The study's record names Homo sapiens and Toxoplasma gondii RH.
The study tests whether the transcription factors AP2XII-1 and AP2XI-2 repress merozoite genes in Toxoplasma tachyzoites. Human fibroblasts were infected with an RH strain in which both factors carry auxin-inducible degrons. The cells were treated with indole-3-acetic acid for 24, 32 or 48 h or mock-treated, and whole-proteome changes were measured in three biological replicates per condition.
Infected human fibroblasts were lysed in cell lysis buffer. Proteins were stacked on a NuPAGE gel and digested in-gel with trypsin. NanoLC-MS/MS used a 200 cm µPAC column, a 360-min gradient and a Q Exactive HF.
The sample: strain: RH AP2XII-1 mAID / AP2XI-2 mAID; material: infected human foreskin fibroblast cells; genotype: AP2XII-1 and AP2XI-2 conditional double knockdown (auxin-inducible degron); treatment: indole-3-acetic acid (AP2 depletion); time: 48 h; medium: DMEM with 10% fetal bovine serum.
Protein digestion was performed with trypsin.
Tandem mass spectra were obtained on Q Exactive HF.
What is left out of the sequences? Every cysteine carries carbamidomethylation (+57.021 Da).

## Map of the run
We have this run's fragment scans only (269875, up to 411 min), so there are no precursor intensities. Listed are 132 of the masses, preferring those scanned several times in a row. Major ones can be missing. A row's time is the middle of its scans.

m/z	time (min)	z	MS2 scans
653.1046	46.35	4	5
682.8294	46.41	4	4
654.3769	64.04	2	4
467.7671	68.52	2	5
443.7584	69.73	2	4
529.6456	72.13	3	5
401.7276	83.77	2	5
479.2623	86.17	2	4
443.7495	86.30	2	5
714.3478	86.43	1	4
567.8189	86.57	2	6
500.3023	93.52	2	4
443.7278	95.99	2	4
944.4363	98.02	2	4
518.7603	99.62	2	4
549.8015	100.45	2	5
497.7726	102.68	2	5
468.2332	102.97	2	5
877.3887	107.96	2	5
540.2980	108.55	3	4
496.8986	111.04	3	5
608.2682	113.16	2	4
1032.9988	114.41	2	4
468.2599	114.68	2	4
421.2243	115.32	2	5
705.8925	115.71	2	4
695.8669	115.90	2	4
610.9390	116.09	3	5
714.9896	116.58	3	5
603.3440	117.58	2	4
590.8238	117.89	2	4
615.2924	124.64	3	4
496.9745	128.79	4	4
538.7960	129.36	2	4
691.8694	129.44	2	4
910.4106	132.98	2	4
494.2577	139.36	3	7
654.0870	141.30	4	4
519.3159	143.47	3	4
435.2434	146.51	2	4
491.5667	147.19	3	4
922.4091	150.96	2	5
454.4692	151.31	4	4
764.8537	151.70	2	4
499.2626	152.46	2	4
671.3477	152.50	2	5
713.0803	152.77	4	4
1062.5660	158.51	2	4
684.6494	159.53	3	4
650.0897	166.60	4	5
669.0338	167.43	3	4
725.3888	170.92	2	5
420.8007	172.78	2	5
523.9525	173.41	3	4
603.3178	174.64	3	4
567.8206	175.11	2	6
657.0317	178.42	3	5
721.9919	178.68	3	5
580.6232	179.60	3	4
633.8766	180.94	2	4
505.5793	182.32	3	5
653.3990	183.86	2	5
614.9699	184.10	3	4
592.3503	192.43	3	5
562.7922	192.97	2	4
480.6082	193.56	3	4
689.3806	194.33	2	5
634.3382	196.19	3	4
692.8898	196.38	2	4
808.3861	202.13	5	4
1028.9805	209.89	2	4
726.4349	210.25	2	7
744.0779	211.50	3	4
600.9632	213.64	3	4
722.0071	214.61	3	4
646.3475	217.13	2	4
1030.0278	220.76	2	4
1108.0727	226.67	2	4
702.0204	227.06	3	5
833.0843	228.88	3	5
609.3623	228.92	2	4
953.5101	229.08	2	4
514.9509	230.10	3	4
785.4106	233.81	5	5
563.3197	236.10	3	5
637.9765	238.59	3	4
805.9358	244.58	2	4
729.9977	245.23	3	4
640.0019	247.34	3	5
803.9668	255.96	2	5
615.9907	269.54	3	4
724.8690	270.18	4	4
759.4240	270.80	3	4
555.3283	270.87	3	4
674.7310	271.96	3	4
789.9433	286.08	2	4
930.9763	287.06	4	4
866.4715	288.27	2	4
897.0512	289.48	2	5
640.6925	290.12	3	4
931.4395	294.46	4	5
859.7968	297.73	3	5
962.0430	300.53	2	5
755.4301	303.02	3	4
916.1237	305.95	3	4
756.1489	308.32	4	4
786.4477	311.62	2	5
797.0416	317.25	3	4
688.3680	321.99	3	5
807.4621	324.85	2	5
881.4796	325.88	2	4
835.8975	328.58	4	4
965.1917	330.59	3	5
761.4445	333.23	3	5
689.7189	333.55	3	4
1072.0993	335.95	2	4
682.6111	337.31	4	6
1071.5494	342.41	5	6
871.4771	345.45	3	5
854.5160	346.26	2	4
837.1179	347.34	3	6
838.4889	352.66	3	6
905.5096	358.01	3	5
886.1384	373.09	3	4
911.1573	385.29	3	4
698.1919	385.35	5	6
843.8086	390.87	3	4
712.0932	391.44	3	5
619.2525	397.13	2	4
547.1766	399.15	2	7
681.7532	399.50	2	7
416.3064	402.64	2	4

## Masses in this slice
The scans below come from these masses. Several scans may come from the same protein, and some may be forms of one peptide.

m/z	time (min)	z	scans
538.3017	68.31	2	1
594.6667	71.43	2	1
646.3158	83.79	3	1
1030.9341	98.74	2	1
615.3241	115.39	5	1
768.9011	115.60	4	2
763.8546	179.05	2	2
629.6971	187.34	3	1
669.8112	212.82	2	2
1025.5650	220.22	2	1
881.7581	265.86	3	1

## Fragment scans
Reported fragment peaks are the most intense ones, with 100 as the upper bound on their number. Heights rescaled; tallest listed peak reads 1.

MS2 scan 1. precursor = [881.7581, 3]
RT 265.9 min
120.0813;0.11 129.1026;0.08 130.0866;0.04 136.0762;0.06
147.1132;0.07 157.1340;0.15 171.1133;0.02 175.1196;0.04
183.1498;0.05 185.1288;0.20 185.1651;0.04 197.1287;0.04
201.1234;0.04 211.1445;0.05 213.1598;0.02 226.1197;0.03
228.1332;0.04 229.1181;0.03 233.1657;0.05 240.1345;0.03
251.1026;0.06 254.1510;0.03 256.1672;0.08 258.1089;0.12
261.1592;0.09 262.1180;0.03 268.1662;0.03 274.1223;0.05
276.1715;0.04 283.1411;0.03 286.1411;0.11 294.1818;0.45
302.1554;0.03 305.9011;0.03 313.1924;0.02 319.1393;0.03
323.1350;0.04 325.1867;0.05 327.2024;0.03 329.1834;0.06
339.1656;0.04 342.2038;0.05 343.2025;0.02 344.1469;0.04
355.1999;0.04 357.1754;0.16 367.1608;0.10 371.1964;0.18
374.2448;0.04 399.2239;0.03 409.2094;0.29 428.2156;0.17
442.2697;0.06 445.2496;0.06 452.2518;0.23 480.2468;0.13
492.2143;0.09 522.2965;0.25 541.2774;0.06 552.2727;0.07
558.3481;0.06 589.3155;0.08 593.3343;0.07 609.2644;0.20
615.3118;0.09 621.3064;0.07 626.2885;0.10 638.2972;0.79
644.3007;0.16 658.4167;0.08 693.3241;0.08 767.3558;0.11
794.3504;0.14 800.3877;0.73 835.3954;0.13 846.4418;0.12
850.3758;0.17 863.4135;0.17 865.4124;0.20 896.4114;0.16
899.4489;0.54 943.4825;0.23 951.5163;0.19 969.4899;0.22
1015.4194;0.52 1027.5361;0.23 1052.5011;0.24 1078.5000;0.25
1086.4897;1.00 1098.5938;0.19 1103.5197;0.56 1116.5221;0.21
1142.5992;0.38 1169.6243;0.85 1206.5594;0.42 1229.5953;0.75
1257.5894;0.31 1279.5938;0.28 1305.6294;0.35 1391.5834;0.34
Leading candidate: no confident match

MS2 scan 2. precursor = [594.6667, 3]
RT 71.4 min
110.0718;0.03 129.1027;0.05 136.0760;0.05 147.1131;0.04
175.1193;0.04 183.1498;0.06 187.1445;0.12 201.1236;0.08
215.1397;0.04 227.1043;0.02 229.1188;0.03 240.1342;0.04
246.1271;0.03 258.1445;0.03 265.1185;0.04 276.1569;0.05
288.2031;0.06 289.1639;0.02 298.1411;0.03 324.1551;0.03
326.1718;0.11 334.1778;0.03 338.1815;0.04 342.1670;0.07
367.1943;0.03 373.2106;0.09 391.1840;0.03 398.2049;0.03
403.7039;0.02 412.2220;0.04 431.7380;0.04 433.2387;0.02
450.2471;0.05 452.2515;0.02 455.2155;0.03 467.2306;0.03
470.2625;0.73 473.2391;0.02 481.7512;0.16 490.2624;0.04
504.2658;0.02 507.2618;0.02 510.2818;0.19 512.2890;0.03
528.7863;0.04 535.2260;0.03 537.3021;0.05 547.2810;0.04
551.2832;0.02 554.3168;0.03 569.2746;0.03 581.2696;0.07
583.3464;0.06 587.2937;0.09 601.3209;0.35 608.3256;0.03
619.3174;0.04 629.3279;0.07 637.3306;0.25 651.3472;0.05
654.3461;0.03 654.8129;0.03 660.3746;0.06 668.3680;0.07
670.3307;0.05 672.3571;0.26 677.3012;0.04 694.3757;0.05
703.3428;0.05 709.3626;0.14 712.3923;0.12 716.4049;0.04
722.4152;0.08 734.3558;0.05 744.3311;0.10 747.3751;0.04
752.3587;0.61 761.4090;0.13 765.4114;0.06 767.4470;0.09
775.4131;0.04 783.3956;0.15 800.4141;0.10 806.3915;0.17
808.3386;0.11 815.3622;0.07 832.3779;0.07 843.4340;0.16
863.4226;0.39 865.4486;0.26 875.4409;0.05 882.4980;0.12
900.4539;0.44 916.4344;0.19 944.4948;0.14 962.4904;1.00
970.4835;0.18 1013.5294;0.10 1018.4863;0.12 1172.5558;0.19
Leading candidate: TIQKPSINVQAPIDEK via the M+1 peak (0.99)
Protein: Methyltransferase-like protein1 (BN1205_094150, B9PJM6, Toxoplasma gondii)
Matched peaks:
| m/z | ion |
|---|---|
| 129.1027 | y1-H2O |
| 147.1131 | y1 |
| 187.1445 | a2 |
| 215.1397 | b2 |
| 258.1445 | y2-H2O |
| 276.1569 | y2 |
| 326.1718 | b3-NH3 |
| 391.1840 | y3 |
| 433.2387 | b8-NH3(2+) |
| 450.2471 | y8(2+) |
| 504.2658 | y4 |
| 601.3209 | y5 |
| 654.3461 | y6-H2O |
| 672.3571 | y6 |
| 775.4131 | y14-NH3(2+) |
| 783.3956 | y7-NH3 |
| 800.4141 | y7 |
| 882.4980 | b8 |
| 1013.5294 | y9 |

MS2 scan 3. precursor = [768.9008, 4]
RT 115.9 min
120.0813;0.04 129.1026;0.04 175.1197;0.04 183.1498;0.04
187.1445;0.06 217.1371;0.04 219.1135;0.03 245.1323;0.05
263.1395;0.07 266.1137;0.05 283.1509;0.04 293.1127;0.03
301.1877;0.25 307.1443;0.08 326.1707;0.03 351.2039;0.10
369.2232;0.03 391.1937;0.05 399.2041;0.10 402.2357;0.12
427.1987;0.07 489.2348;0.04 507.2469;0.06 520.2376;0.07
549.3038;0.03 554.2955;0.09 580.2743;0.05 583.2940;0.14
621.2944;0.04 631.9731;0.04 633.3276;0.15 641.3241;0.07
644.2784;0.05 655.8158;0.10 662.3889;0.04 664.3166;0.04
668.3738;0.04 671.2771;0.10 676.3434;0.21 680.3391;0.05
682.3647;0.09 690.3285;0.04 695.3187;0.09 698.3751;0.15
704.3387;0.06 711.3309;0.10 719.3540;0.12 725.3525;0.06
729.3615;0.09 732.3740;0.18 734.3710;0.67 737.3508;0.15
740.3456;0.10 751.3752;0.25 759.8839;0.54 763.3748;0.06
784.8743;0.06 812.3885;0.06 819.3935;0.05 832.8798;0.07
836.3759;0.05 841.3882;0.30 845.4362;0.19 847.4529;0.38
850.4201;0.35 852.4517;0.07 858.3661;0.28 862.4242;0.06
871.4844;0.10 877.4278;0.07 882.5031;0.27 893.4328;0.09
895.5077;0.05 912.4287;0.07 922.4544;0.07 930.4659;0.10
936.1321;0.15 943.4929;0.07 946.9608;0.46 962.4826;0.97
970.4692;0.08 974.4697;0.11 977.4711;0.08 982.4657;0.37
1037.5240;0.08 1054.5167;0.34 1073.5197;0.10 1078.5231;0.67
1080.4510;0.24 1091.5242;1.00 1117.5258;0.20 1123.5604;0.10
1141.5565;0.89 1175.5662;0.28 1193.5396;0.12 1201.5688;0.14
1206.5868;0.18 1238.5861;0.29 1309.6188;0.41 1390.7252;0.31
Leading candidate: TIQKPSINVQAPIDEKDNVHYVYICK (0.90)
Protein: Methyltransferase-like protein1 (BN1205_094150, B9PJM6, Toxoplasma gondii)
Matched peaks:
| m/z | ion |
|---|---|
| 129.1026 | y1-H2O |
| 187.1445 | a2 |
| 307.1443 | y2 |
| 326.1707 | b3-NH3 |
| 399.2041 | y9(3+) |
| 583.2940 | y4 |
| 655.8158 | y10(2+) |
| 682.3647 | y5 |
| 832.8798 | y13-H2O(2+) |
| 845.4362 | y6 |
| 882.5031 | b8 |
| 946.9608 | y15(2+) |
| 982.4657 | y7 |
| 1037.5240 | b19-NH3(2+) |

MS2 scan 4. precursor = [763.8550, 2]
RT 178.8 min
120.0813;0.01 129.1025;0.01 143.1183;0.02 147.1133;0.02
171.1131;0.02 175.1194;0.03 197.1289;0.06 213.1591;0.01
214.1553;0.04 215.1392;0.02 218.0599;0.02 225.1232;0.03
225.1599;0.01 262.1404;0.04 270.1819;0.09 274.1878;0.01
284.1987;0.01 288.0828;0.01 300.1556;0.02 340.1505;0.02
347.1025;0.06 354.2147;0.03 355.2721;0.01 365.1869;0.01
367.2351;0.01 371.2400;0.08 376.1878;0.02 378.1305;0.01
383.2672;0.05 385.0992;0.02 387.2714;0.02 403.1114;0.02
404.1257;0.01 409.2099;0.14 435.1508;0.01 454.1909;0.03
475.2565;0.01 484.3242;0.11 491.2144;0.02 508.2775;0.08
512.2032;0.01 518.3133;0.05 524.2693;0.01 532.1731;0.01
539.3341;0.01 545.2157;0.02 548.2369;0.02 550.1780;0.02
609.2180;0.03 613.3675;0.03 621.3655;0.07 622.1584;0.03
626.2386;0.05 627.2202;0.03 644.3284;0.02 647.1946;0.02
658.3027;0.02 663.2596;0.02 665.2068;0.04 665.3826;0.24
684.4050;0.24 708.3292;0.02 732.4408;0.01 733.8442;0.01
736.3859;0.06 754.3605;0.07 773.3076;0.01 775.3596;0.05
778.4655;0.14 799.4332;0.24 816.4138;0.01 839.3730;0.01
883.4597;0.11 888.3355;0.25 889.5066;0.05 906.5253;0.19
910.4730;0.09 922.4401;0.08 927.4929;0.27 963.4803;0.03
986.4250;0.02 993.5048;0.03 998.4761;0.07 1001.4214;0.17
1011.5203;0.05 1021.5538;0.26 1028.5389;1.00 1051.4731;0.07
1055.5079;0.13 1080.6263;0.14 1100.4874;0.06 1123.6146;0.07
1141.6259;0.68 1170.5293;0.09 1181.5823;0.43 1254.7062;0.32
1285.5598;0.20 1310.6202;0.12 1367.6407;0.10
Leading candidate: QLDDGDFDLVFDK (0.99)
Protein: Methyltransferase-like protein1 (BN1205_094150, B9PJM6, Toxoplasma gondii)
Matched peaks:
| m/z | ion |
|---|---|
| 120.0813 | imm(F) |
| 129.1025 | y1-H2O |
| 147.1133 | y1 |
| 214.1553 | a2 |
| 225.1232 | b2-NH3 |
| 262.1404 | y2 |
| 288.0828 | int(DDG) |
| 340.1505 | b3-NH3 |
| 376.1878 | int(FDL) |
| 378.1305 | int(DFD) |
| 403.1114 | int(DDGD) |
| 409.2099 | y3 |
| 435.1508 | int(DGDF) |
| 454.1909 | b4-H2O |
| 475.2565 | int(FDLV) |
| 491.2144 | int(DFDL) |
| 508.2775 | y4 |
| 512.2032 | b5-NH3 |
| 621.3655 | y5 |
| 626.2386 | b6-H2O |
| 627.2202 | b6-NH3 |
| 736.3859 | y6 |
| 773.3076 | b7-H2O |
| 883.4597 | y7 |
| 888.3355 | b8-H2O |
| 998.4761 | y8 |
| 1001.4214 | b9-H2O |
| 1055.5079 | y9 |
| 1100.4874 | b10-H2O |
| 1170.5293 | y10 |
| 1285.5598 | y11 |
Probably mixed in: GIVLLTQDAELPVR [z=2] - b2 171.1131, y1 175.1194, b3 270.1819, y2 274.1878, y3 371.2400, b4 383.2672, y4 484.3242, y5 613.3675, y6 684.4050, y7 799.4332, y8 927.4929, y9 1028.5389, y10 1141.6259, y11 1254.7062

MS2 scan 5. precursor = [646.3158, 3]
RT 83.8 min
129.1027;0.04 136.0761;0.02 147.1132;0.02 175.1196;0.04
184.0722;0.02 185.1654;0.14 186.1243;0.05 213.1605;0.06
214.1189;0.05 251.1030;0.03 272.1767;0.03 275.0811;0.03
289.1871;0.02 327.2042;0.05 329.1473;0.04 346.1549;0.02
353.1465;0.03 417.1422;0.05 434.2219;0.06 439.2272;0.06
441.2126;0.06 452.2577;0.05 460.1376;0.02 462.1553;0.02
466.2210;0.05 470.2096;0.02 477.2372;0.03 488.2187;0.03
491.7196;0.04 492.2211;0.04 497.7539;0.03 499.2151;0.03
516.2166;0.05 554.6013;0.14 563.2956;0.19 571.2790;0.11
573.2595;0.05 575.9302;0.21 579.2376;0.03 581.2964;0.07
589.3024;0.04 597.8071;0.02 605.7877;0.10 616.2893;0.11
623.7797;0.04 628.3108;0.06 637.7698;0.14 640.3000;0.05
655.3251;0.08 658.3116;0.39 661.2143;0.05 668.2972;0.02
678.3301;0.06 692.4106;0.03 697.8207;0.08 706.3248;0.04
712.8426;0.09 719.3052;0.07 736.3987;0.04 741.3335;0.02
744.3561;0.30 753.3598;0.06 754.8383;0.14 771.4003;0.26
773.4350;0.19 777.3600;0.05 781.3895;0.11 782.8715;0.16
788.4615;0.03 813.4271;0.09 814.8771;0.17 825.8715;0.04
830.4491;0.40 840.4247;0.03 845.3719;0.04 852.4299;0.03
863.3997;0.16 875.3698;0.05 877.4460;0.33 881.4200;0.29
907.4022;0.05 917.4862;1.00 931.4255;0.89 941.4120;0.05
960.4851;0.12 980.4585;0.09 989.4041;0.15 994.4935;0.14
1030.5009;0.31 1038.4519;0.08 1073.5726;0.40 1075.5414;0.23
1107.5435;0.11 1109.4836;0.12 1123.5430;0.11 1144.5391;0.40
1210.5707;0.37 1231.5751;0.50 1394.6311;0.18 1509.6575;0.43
Leading candidate: IVNVDYSNVCISHMQR via the M+2 peak (0.99)
Protein: Methyltransferase-like protein1 (BN1205_094150, B9PJM6, Toxoplasma gondii)
Matched peaks:
| m/z | ion |
|---|---|
| 136.0761 | imm(Y) |
| 175.1196 | y1 |
| 185.1654 | a2 |
| 213.1605 | b2 |
| 327.2042 | b3 |
| 329.1473 | int(NVD) |
| 434.2219 | y3 |
| 466.2210 | y7(2+) |
| 571.2790 | y4 |
| 616.2893 | y10(2+) |
| 640.3000 | y5-H2O |
| 658.3116 | y5 |
| 697.8207 | y11(2+) |
| 771.4003 | y6 |
| 931.4255 | y7 |
| 1030.5009 | y8 |
| 1144.5391 | y9 |
| 1231.5751 | y10 |
| 1394.6311 | y11 |
| 1509.6575 | y12 |

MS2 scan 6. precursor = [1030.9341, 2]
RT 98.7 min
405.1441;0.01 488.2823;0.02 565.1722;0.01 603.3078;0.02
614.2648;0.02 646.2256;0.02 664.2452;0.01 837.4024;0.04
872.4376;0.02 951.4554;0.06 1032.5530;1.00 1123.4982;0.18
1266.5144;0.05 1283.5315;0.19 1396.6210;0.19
Leading candidate: GTMDCVLCGDNSFDNVQK via the M+1 peak (0.99)
Protein: Methyltransferase-like protein1 (BN1205_094150, B9PJM6, Toxoplasma gondii)
Matched peaks:
| m/z | ion |
|---|---|
| 405.1441 | b4 |
| 488.2823 | y4 |
| 565.1722 | b5 |
| 603.3078 | y5 |
| 646.2256 | b6-H2O |
| 664.2452 | b6 |
| 837.4024 | y7 |
| 951.4554 | y8 |
| 1123.4982 | y10 |
| 1266.5144 | y11-NH3 |
| 1283.5315 | y11 |
| 1396.6210 | y12 |

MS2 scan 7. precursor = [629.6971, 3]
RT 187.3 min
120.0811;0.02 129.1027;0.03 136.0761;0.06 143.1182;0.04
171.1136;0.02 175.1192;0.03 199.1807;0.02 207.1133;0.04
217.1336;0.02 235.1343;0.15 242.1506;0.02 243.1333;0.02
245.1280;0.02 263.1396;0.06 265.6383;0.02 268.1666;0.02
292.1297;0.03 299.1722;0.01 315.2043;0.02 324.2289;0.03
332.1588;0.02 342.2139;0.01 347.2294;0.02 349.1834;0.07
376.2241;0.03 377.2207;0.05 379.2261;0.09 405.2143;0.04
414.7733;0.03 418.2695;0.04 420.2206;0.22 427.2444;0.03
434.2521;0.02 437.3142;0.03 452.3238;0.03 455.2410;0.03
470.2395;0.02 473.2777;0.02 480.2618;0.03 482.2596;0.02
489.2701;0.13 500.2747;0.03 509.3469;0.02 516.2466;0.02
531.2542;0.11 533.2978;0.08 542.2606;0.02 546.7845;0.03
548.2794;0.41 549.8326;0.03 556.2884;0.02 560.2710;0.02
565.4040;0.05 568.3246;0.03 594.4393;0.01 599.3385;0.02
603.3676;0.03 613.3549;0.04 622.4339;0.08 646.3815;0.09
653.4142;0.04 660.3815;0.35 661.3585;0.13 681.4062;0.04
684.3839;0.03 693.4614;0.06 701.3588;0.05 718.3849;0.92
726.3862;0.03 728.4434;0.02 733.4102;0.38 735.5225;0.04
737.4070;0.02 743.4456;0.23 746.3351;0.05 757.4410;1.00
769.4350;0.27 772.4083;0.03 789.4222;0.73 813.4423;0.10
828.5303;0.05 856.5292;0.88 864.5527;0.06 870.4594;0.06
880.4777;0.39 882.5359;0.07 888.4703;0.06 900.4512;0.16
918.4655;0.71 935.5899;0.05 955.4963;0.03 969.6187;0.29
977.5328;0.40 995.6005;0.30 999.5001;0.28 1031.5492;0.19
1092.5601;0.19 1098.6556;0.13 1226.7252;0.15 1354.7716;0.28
Leading candidate: YAGLKPILLEAGLQASSR (0.99)
Protein: Methyltransferase-like protein1 (BN1205_094150, B9PJM6, Toxoplasma gondii)
Matched peaks:
| m/z | ion |
|---|---|
| 136.0761 | imm(Y) |
| 143.1182 | int(GL-CO) |
| 171.1136 | int(GL) |
| 175.1192 | y1 |
| 207.1133 | a2 |
| 242.1506 | int(LQ) |
| 243.1333 | int(LE) |
| 245.1280 | y2-NH3 |
| 265.6383 | y5-H2O(2+) |
| 292.1297 | b3 |
| 299.1722 | int(GLQ) |
| 324.2289 | int(PIL) |
| 332.1588 | y3-NH3 |
| 349.1834 | y3 |
| 377.2207 | a4 |
| 405.2143 | b4 |
| 420.2206 | y4 |
| 437.3142 | int(PILL) |
| 452.3238 | int(LKPI) |
| 531.2542 | y5-NH3 |
| 548.2794 | y5 |
| 549.8326 | b10(2+) |
| 661.3585 | y6 |
| 701.3588 | y7-NH3 |
| 718.3849 | y7 |
| 743.4456 | b7 |
| 789.4222 | y8 |
| 828.5303 | a8 |
| 856.5292 | b8 |
| 900.4512 | y9-H2O |
| 918.4655 | y9 |
| 969.6187 | b9 |
| 1031.5492 | y10 |
| 1098.6556 | b10 |
| 1226.7252 | b12 |
| 1354.7716 | y13 |

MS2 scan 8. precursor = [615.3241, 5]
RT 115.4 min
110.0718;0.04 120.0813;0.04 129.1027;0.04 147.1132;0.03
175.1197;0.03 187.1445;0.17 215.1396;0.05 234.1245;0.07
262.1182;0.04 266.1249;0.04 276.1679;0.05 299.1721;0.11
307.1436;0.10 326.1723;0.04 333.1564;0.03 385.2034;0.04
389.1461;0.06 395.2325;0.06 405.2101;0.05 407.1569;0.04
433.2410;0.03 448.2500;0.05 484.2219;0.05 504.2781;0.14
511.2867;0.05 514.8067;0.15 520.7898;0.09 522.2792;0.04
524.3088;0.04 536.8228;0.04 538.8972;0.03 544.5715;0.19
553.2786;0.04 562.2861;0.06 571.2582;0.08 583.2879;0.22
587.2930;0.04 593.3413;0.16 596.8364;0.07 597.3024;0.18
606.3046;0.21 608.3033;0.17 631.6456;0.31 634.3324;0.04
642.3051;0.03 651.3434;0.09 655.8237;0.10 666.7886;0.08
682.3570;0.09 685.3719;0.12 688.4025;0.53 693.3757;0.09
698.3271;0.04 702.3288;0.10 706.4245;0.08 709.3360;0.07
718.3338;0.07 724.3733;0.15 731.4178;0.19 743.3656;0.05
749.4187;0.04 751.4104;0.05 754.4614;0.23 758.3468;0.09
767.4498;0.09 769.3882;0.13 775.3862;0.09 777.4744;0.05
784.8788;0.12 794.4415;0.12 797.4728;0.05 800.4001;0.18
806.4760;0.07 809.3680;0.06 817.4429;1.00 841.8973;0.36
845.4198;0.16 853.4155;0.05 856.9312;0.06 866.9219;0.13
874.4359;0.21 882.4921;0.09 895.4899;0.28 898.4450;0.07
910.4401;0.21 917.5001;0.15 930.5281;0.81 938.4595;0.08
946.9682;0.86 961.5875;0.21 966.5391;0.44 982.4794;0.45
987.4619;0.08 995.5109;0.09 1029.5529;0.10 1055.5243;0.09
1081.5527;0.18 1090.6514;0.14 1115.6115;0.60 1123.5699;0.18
Same neutral mass as scan 3, in a different charge state and at about the same time. Shared peaks include that scan's b8, y2, y4, y5, y6, y7, y10(2+) and y15(2+).
Leading candidate: TIQKPSINVQAPIDEKDNVHYVYICK (0.99)
Protein: Methyltransferase-like protein1 (BN1205_094150, B9PJM6, Toxoplasma gondii)
Matched peaks:
| m/z | ion |
|---|---|
| 110.0718 | imm(H) |
| 129.1027 | y1-H2O |
| 147.1132 | y1 |
| 187.1445 | a2 |
| 215.1396 | b2 |
| 276.1679 | b5-NH3(2+) |
| 299.1721 | int(VQA) |
| 307.1436 | y2 |
| 326.1723 | b3-NH3 |
| 433.2410 | b8-NH3(2+) |
| 511.2867 | int(PSINV) |
| 583.2879 | y4 |
| 631.6456 | y15(3+) |
| 655.8237 | y10(2+) |
| 682.3570 | y5 |
| 775.3862 | y12-H2O(2+) |
| 841.8973 | y13(2+) |
| 845.4198 | y6 |
| 882.4921 | b8 |
| 898.4450 | y14(2+) |
| 938.4595 | y15-NH3(2+) |
| 946.9682 | y15(2+) |
| 982.4794 | y7 |
| 1081.5527 | y8 |

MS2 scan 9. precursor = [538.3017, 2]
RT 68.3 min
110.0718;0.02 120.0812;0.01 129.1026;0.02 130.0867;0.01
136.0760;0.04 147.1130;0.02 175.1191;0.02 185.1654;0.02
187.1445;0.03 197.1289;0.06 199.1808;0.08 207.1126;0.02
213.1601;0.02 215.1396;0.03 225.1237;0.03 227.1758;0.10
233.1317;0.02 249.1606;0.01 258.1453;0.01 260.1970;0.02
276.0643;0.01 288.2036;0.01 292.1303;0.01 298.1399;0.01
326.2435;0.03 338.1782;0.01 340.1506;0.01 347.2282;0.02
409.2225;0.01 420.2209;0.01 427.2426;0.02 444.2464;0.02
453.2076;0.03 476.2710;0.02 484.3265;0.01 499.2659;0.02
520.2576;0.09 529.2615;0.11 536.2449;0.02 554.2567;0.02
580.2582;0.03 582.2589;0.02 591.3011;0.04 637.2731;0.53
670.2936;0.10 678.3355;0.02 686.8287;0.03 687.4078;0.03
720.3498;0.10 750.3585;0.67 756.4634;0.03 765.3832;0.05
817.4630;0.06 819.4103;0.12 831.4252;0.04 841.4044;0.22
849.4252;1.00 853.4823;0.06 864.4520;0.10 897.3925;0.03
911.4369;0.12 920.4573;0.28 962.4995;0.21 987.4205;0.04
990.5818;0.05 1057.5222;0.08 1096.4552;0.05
Leading candidate: ILVLGCGTSR (0.99)
Protein: Methyltransferase-like protein1 (BN1205_094150, B9PJM6, Toxoplasma gondii)
Matched peaks:
| m/z | ion |
|---|---|
| 175.1191 | y1 |
| 185.1654 | int(LV-CO) |
| 199.1808 | a2 |
| 213.1601 | int(LV) |
| 227.1758 | b2 |
| 326.2435 | b3 |
| 420.2209 | y4 |
| 637.2731 | y6 |
| 750.3585 | y7 |
| 849.4252 | y8 |

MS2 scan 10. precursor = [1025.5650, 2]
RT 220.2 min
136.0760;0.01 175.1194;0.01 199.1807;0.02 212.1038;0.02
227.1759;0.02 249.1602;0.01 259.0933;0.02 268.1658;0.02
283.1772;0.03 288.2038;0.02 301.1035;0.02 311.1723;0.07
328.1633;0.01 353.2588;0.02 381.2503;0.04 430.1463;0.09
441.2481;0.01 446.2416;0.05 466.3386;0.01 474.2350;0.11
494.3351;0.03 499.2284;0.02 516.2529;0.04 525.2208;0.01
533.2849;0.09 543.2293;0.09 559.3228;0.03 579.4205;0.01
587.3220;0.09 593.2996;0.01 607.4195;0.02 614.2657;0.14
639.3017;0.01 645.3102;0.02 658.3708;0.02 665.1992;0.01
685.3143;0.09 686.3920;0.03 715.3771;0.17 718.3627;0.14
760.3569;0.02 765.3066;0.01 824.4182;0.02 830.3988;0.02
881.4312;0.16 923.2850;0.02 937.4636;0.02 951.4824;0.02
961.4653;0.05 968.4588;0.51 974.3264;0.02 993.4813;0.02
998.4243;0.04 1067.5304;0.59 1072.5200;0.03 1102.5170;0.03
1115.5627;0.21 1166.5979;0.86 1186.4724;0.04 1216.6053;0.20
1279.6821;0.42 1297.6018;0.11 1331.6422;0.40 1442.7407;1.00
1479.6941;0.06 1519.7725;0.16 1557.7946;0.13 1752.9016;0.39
Leading candidate: ILAPGGVYIVVSYGQPNFR (0.99)
Protein: Methyltransferase-like protein1 (BN1205_094150, B9PJM6, Toxoplasma gondii)
Matched peaks:
| m/z | ion |
|---|---|
| 136.0760 | imm(Y) |
| 175.1194 | y1 |
| 199.1807 | a2 |
| 212.1038 | int(PN) |
| 227.1759 | b2 |
| 311.1723 | int(PGGV) |
| 474.2350 | int(PGGVY) |
| 516.2529 | y4-NH3 |
| 533.2849 | y4 |
| 587.3220 | int(PGGVYI) |
| 718.3627 | y6 |
| 881.4312 | y7 |
| 968.4588 | y8 |
| 1067.5304 | y9 |
| 1166.5979 | y10 |
| 1279.6821 | y11 |
| 1442.7407 | y12 |
| 1752.9016 | y16 |
Probably mixed in: LPGLLIIDTPGHSSFTNLR [z=2] - b3 268.1658, y2 288.2038, b4 381.2503, b5 494.3351, b6 607.4195, y10 1115.5627, y11 1216.6053, y12 1331.6422

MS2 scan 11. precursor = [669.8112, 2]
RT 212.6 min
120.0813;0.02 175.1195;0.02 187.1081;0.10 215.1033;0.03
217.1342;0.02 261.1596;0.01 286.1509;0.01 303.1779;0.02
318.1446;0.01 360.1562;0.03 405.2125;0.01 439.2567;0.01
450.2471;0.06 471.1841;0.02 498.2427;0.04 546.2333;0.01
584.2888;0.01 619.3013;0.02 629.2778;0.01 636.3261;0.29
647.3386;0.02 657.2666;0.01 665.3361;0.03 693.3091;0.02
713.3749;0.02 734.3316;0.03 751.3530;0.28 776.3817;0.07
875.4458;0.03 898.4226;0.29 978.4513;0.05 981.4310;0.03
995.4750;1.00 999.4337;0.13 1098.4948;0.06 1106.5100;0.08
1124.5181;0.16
Leading candidate: DVEPFDWFQR (0.99)
Protein: Methyltransferase-like protein1 (BN1205_094150, B9PJM6, Toxoplasma gondii)
Matched peaks:
| m/z | ion |
|---|---|
| 120.0813 | imm(F) |
| 175.1195 | y1 |
| 187.1081 | a2 |
| 215.1033 | b2 |
| 286.1509 | y2-NH3 |
| 303.1779 | y2 |
| 360.1562 | int(PFD) |
| 450.2471 | y3 |
| 498.2427 | y7(2+) |
| 546.2333 | int(PFDW) |
| 619.3013 | y4-NH3 |
| 636.3261 | y4 |
| 693.3091 | int(PFDWF) |
| 734.3316 | y5-NH3 |
| 751.3530 | y5 |
| 898.4226 | y6 |
| 978.4513 | y7-NH3 |
| 995.4750 | y7 |
| 1106.5100 | y8-H2O |
| 1124.5181 | y8 |

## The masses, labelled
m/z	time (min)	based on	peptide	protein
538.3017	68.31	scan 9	ILVLGCGTSR	Methyltransferase-like protein1 (B9PJM6)
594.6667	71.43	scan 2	TIQKPSINVQAPIDEK via the M+1 peak	Methyltransferase-like protein1 (B9PJM6)
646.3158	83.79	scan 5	IVNVDYSNVCISHMQR via the M+2 peak	Methyltransferase-like protein1 (B9PJM6)
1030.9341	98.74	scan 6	GTMDCVLCGDNSFDNVQK via the M+1 peak	Methyltransferase-like protein1 (B9PJM6)
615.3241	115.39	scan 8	TIQKPSINVQAPIDEKDNVHYVYICK	Methyltransferase-like protein1 (B9PJM6)
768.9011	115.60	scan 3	TIQKPSINVQAPIDEKDNVHYVYICK	Methyltransferase-like protein1 (B9PJM6)
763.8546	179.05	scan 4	QLDDGDFDLVFDK	Methyltransferase-like protein1 (B9PJM6)
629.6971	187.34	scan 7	YAGLKPILLEAGLQASSR	Methyltransferase-like protein1 (B9PJM6)
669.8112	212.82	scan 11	DVEPFDWFQR	Methyltransferase-like protein1 (B9PJM6)
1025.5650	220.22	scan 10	ILAPGGVYIVVSYGQPNFR	Methyltransferase-like protein1 (B9PJM6)
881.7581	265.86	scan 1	unknown	-

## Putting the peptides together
- Scans 2, 3, 4, 5, 6, 7, 8, 9, 10 and 11: 9 peptides of Methyltransferase-like protein1 (BN1205_094150, B9PJM6, Toxoplasma gondii). These scans cover residues 17-54, 67-82, 102-132, 140-158 and 175-200 of its 224 residues.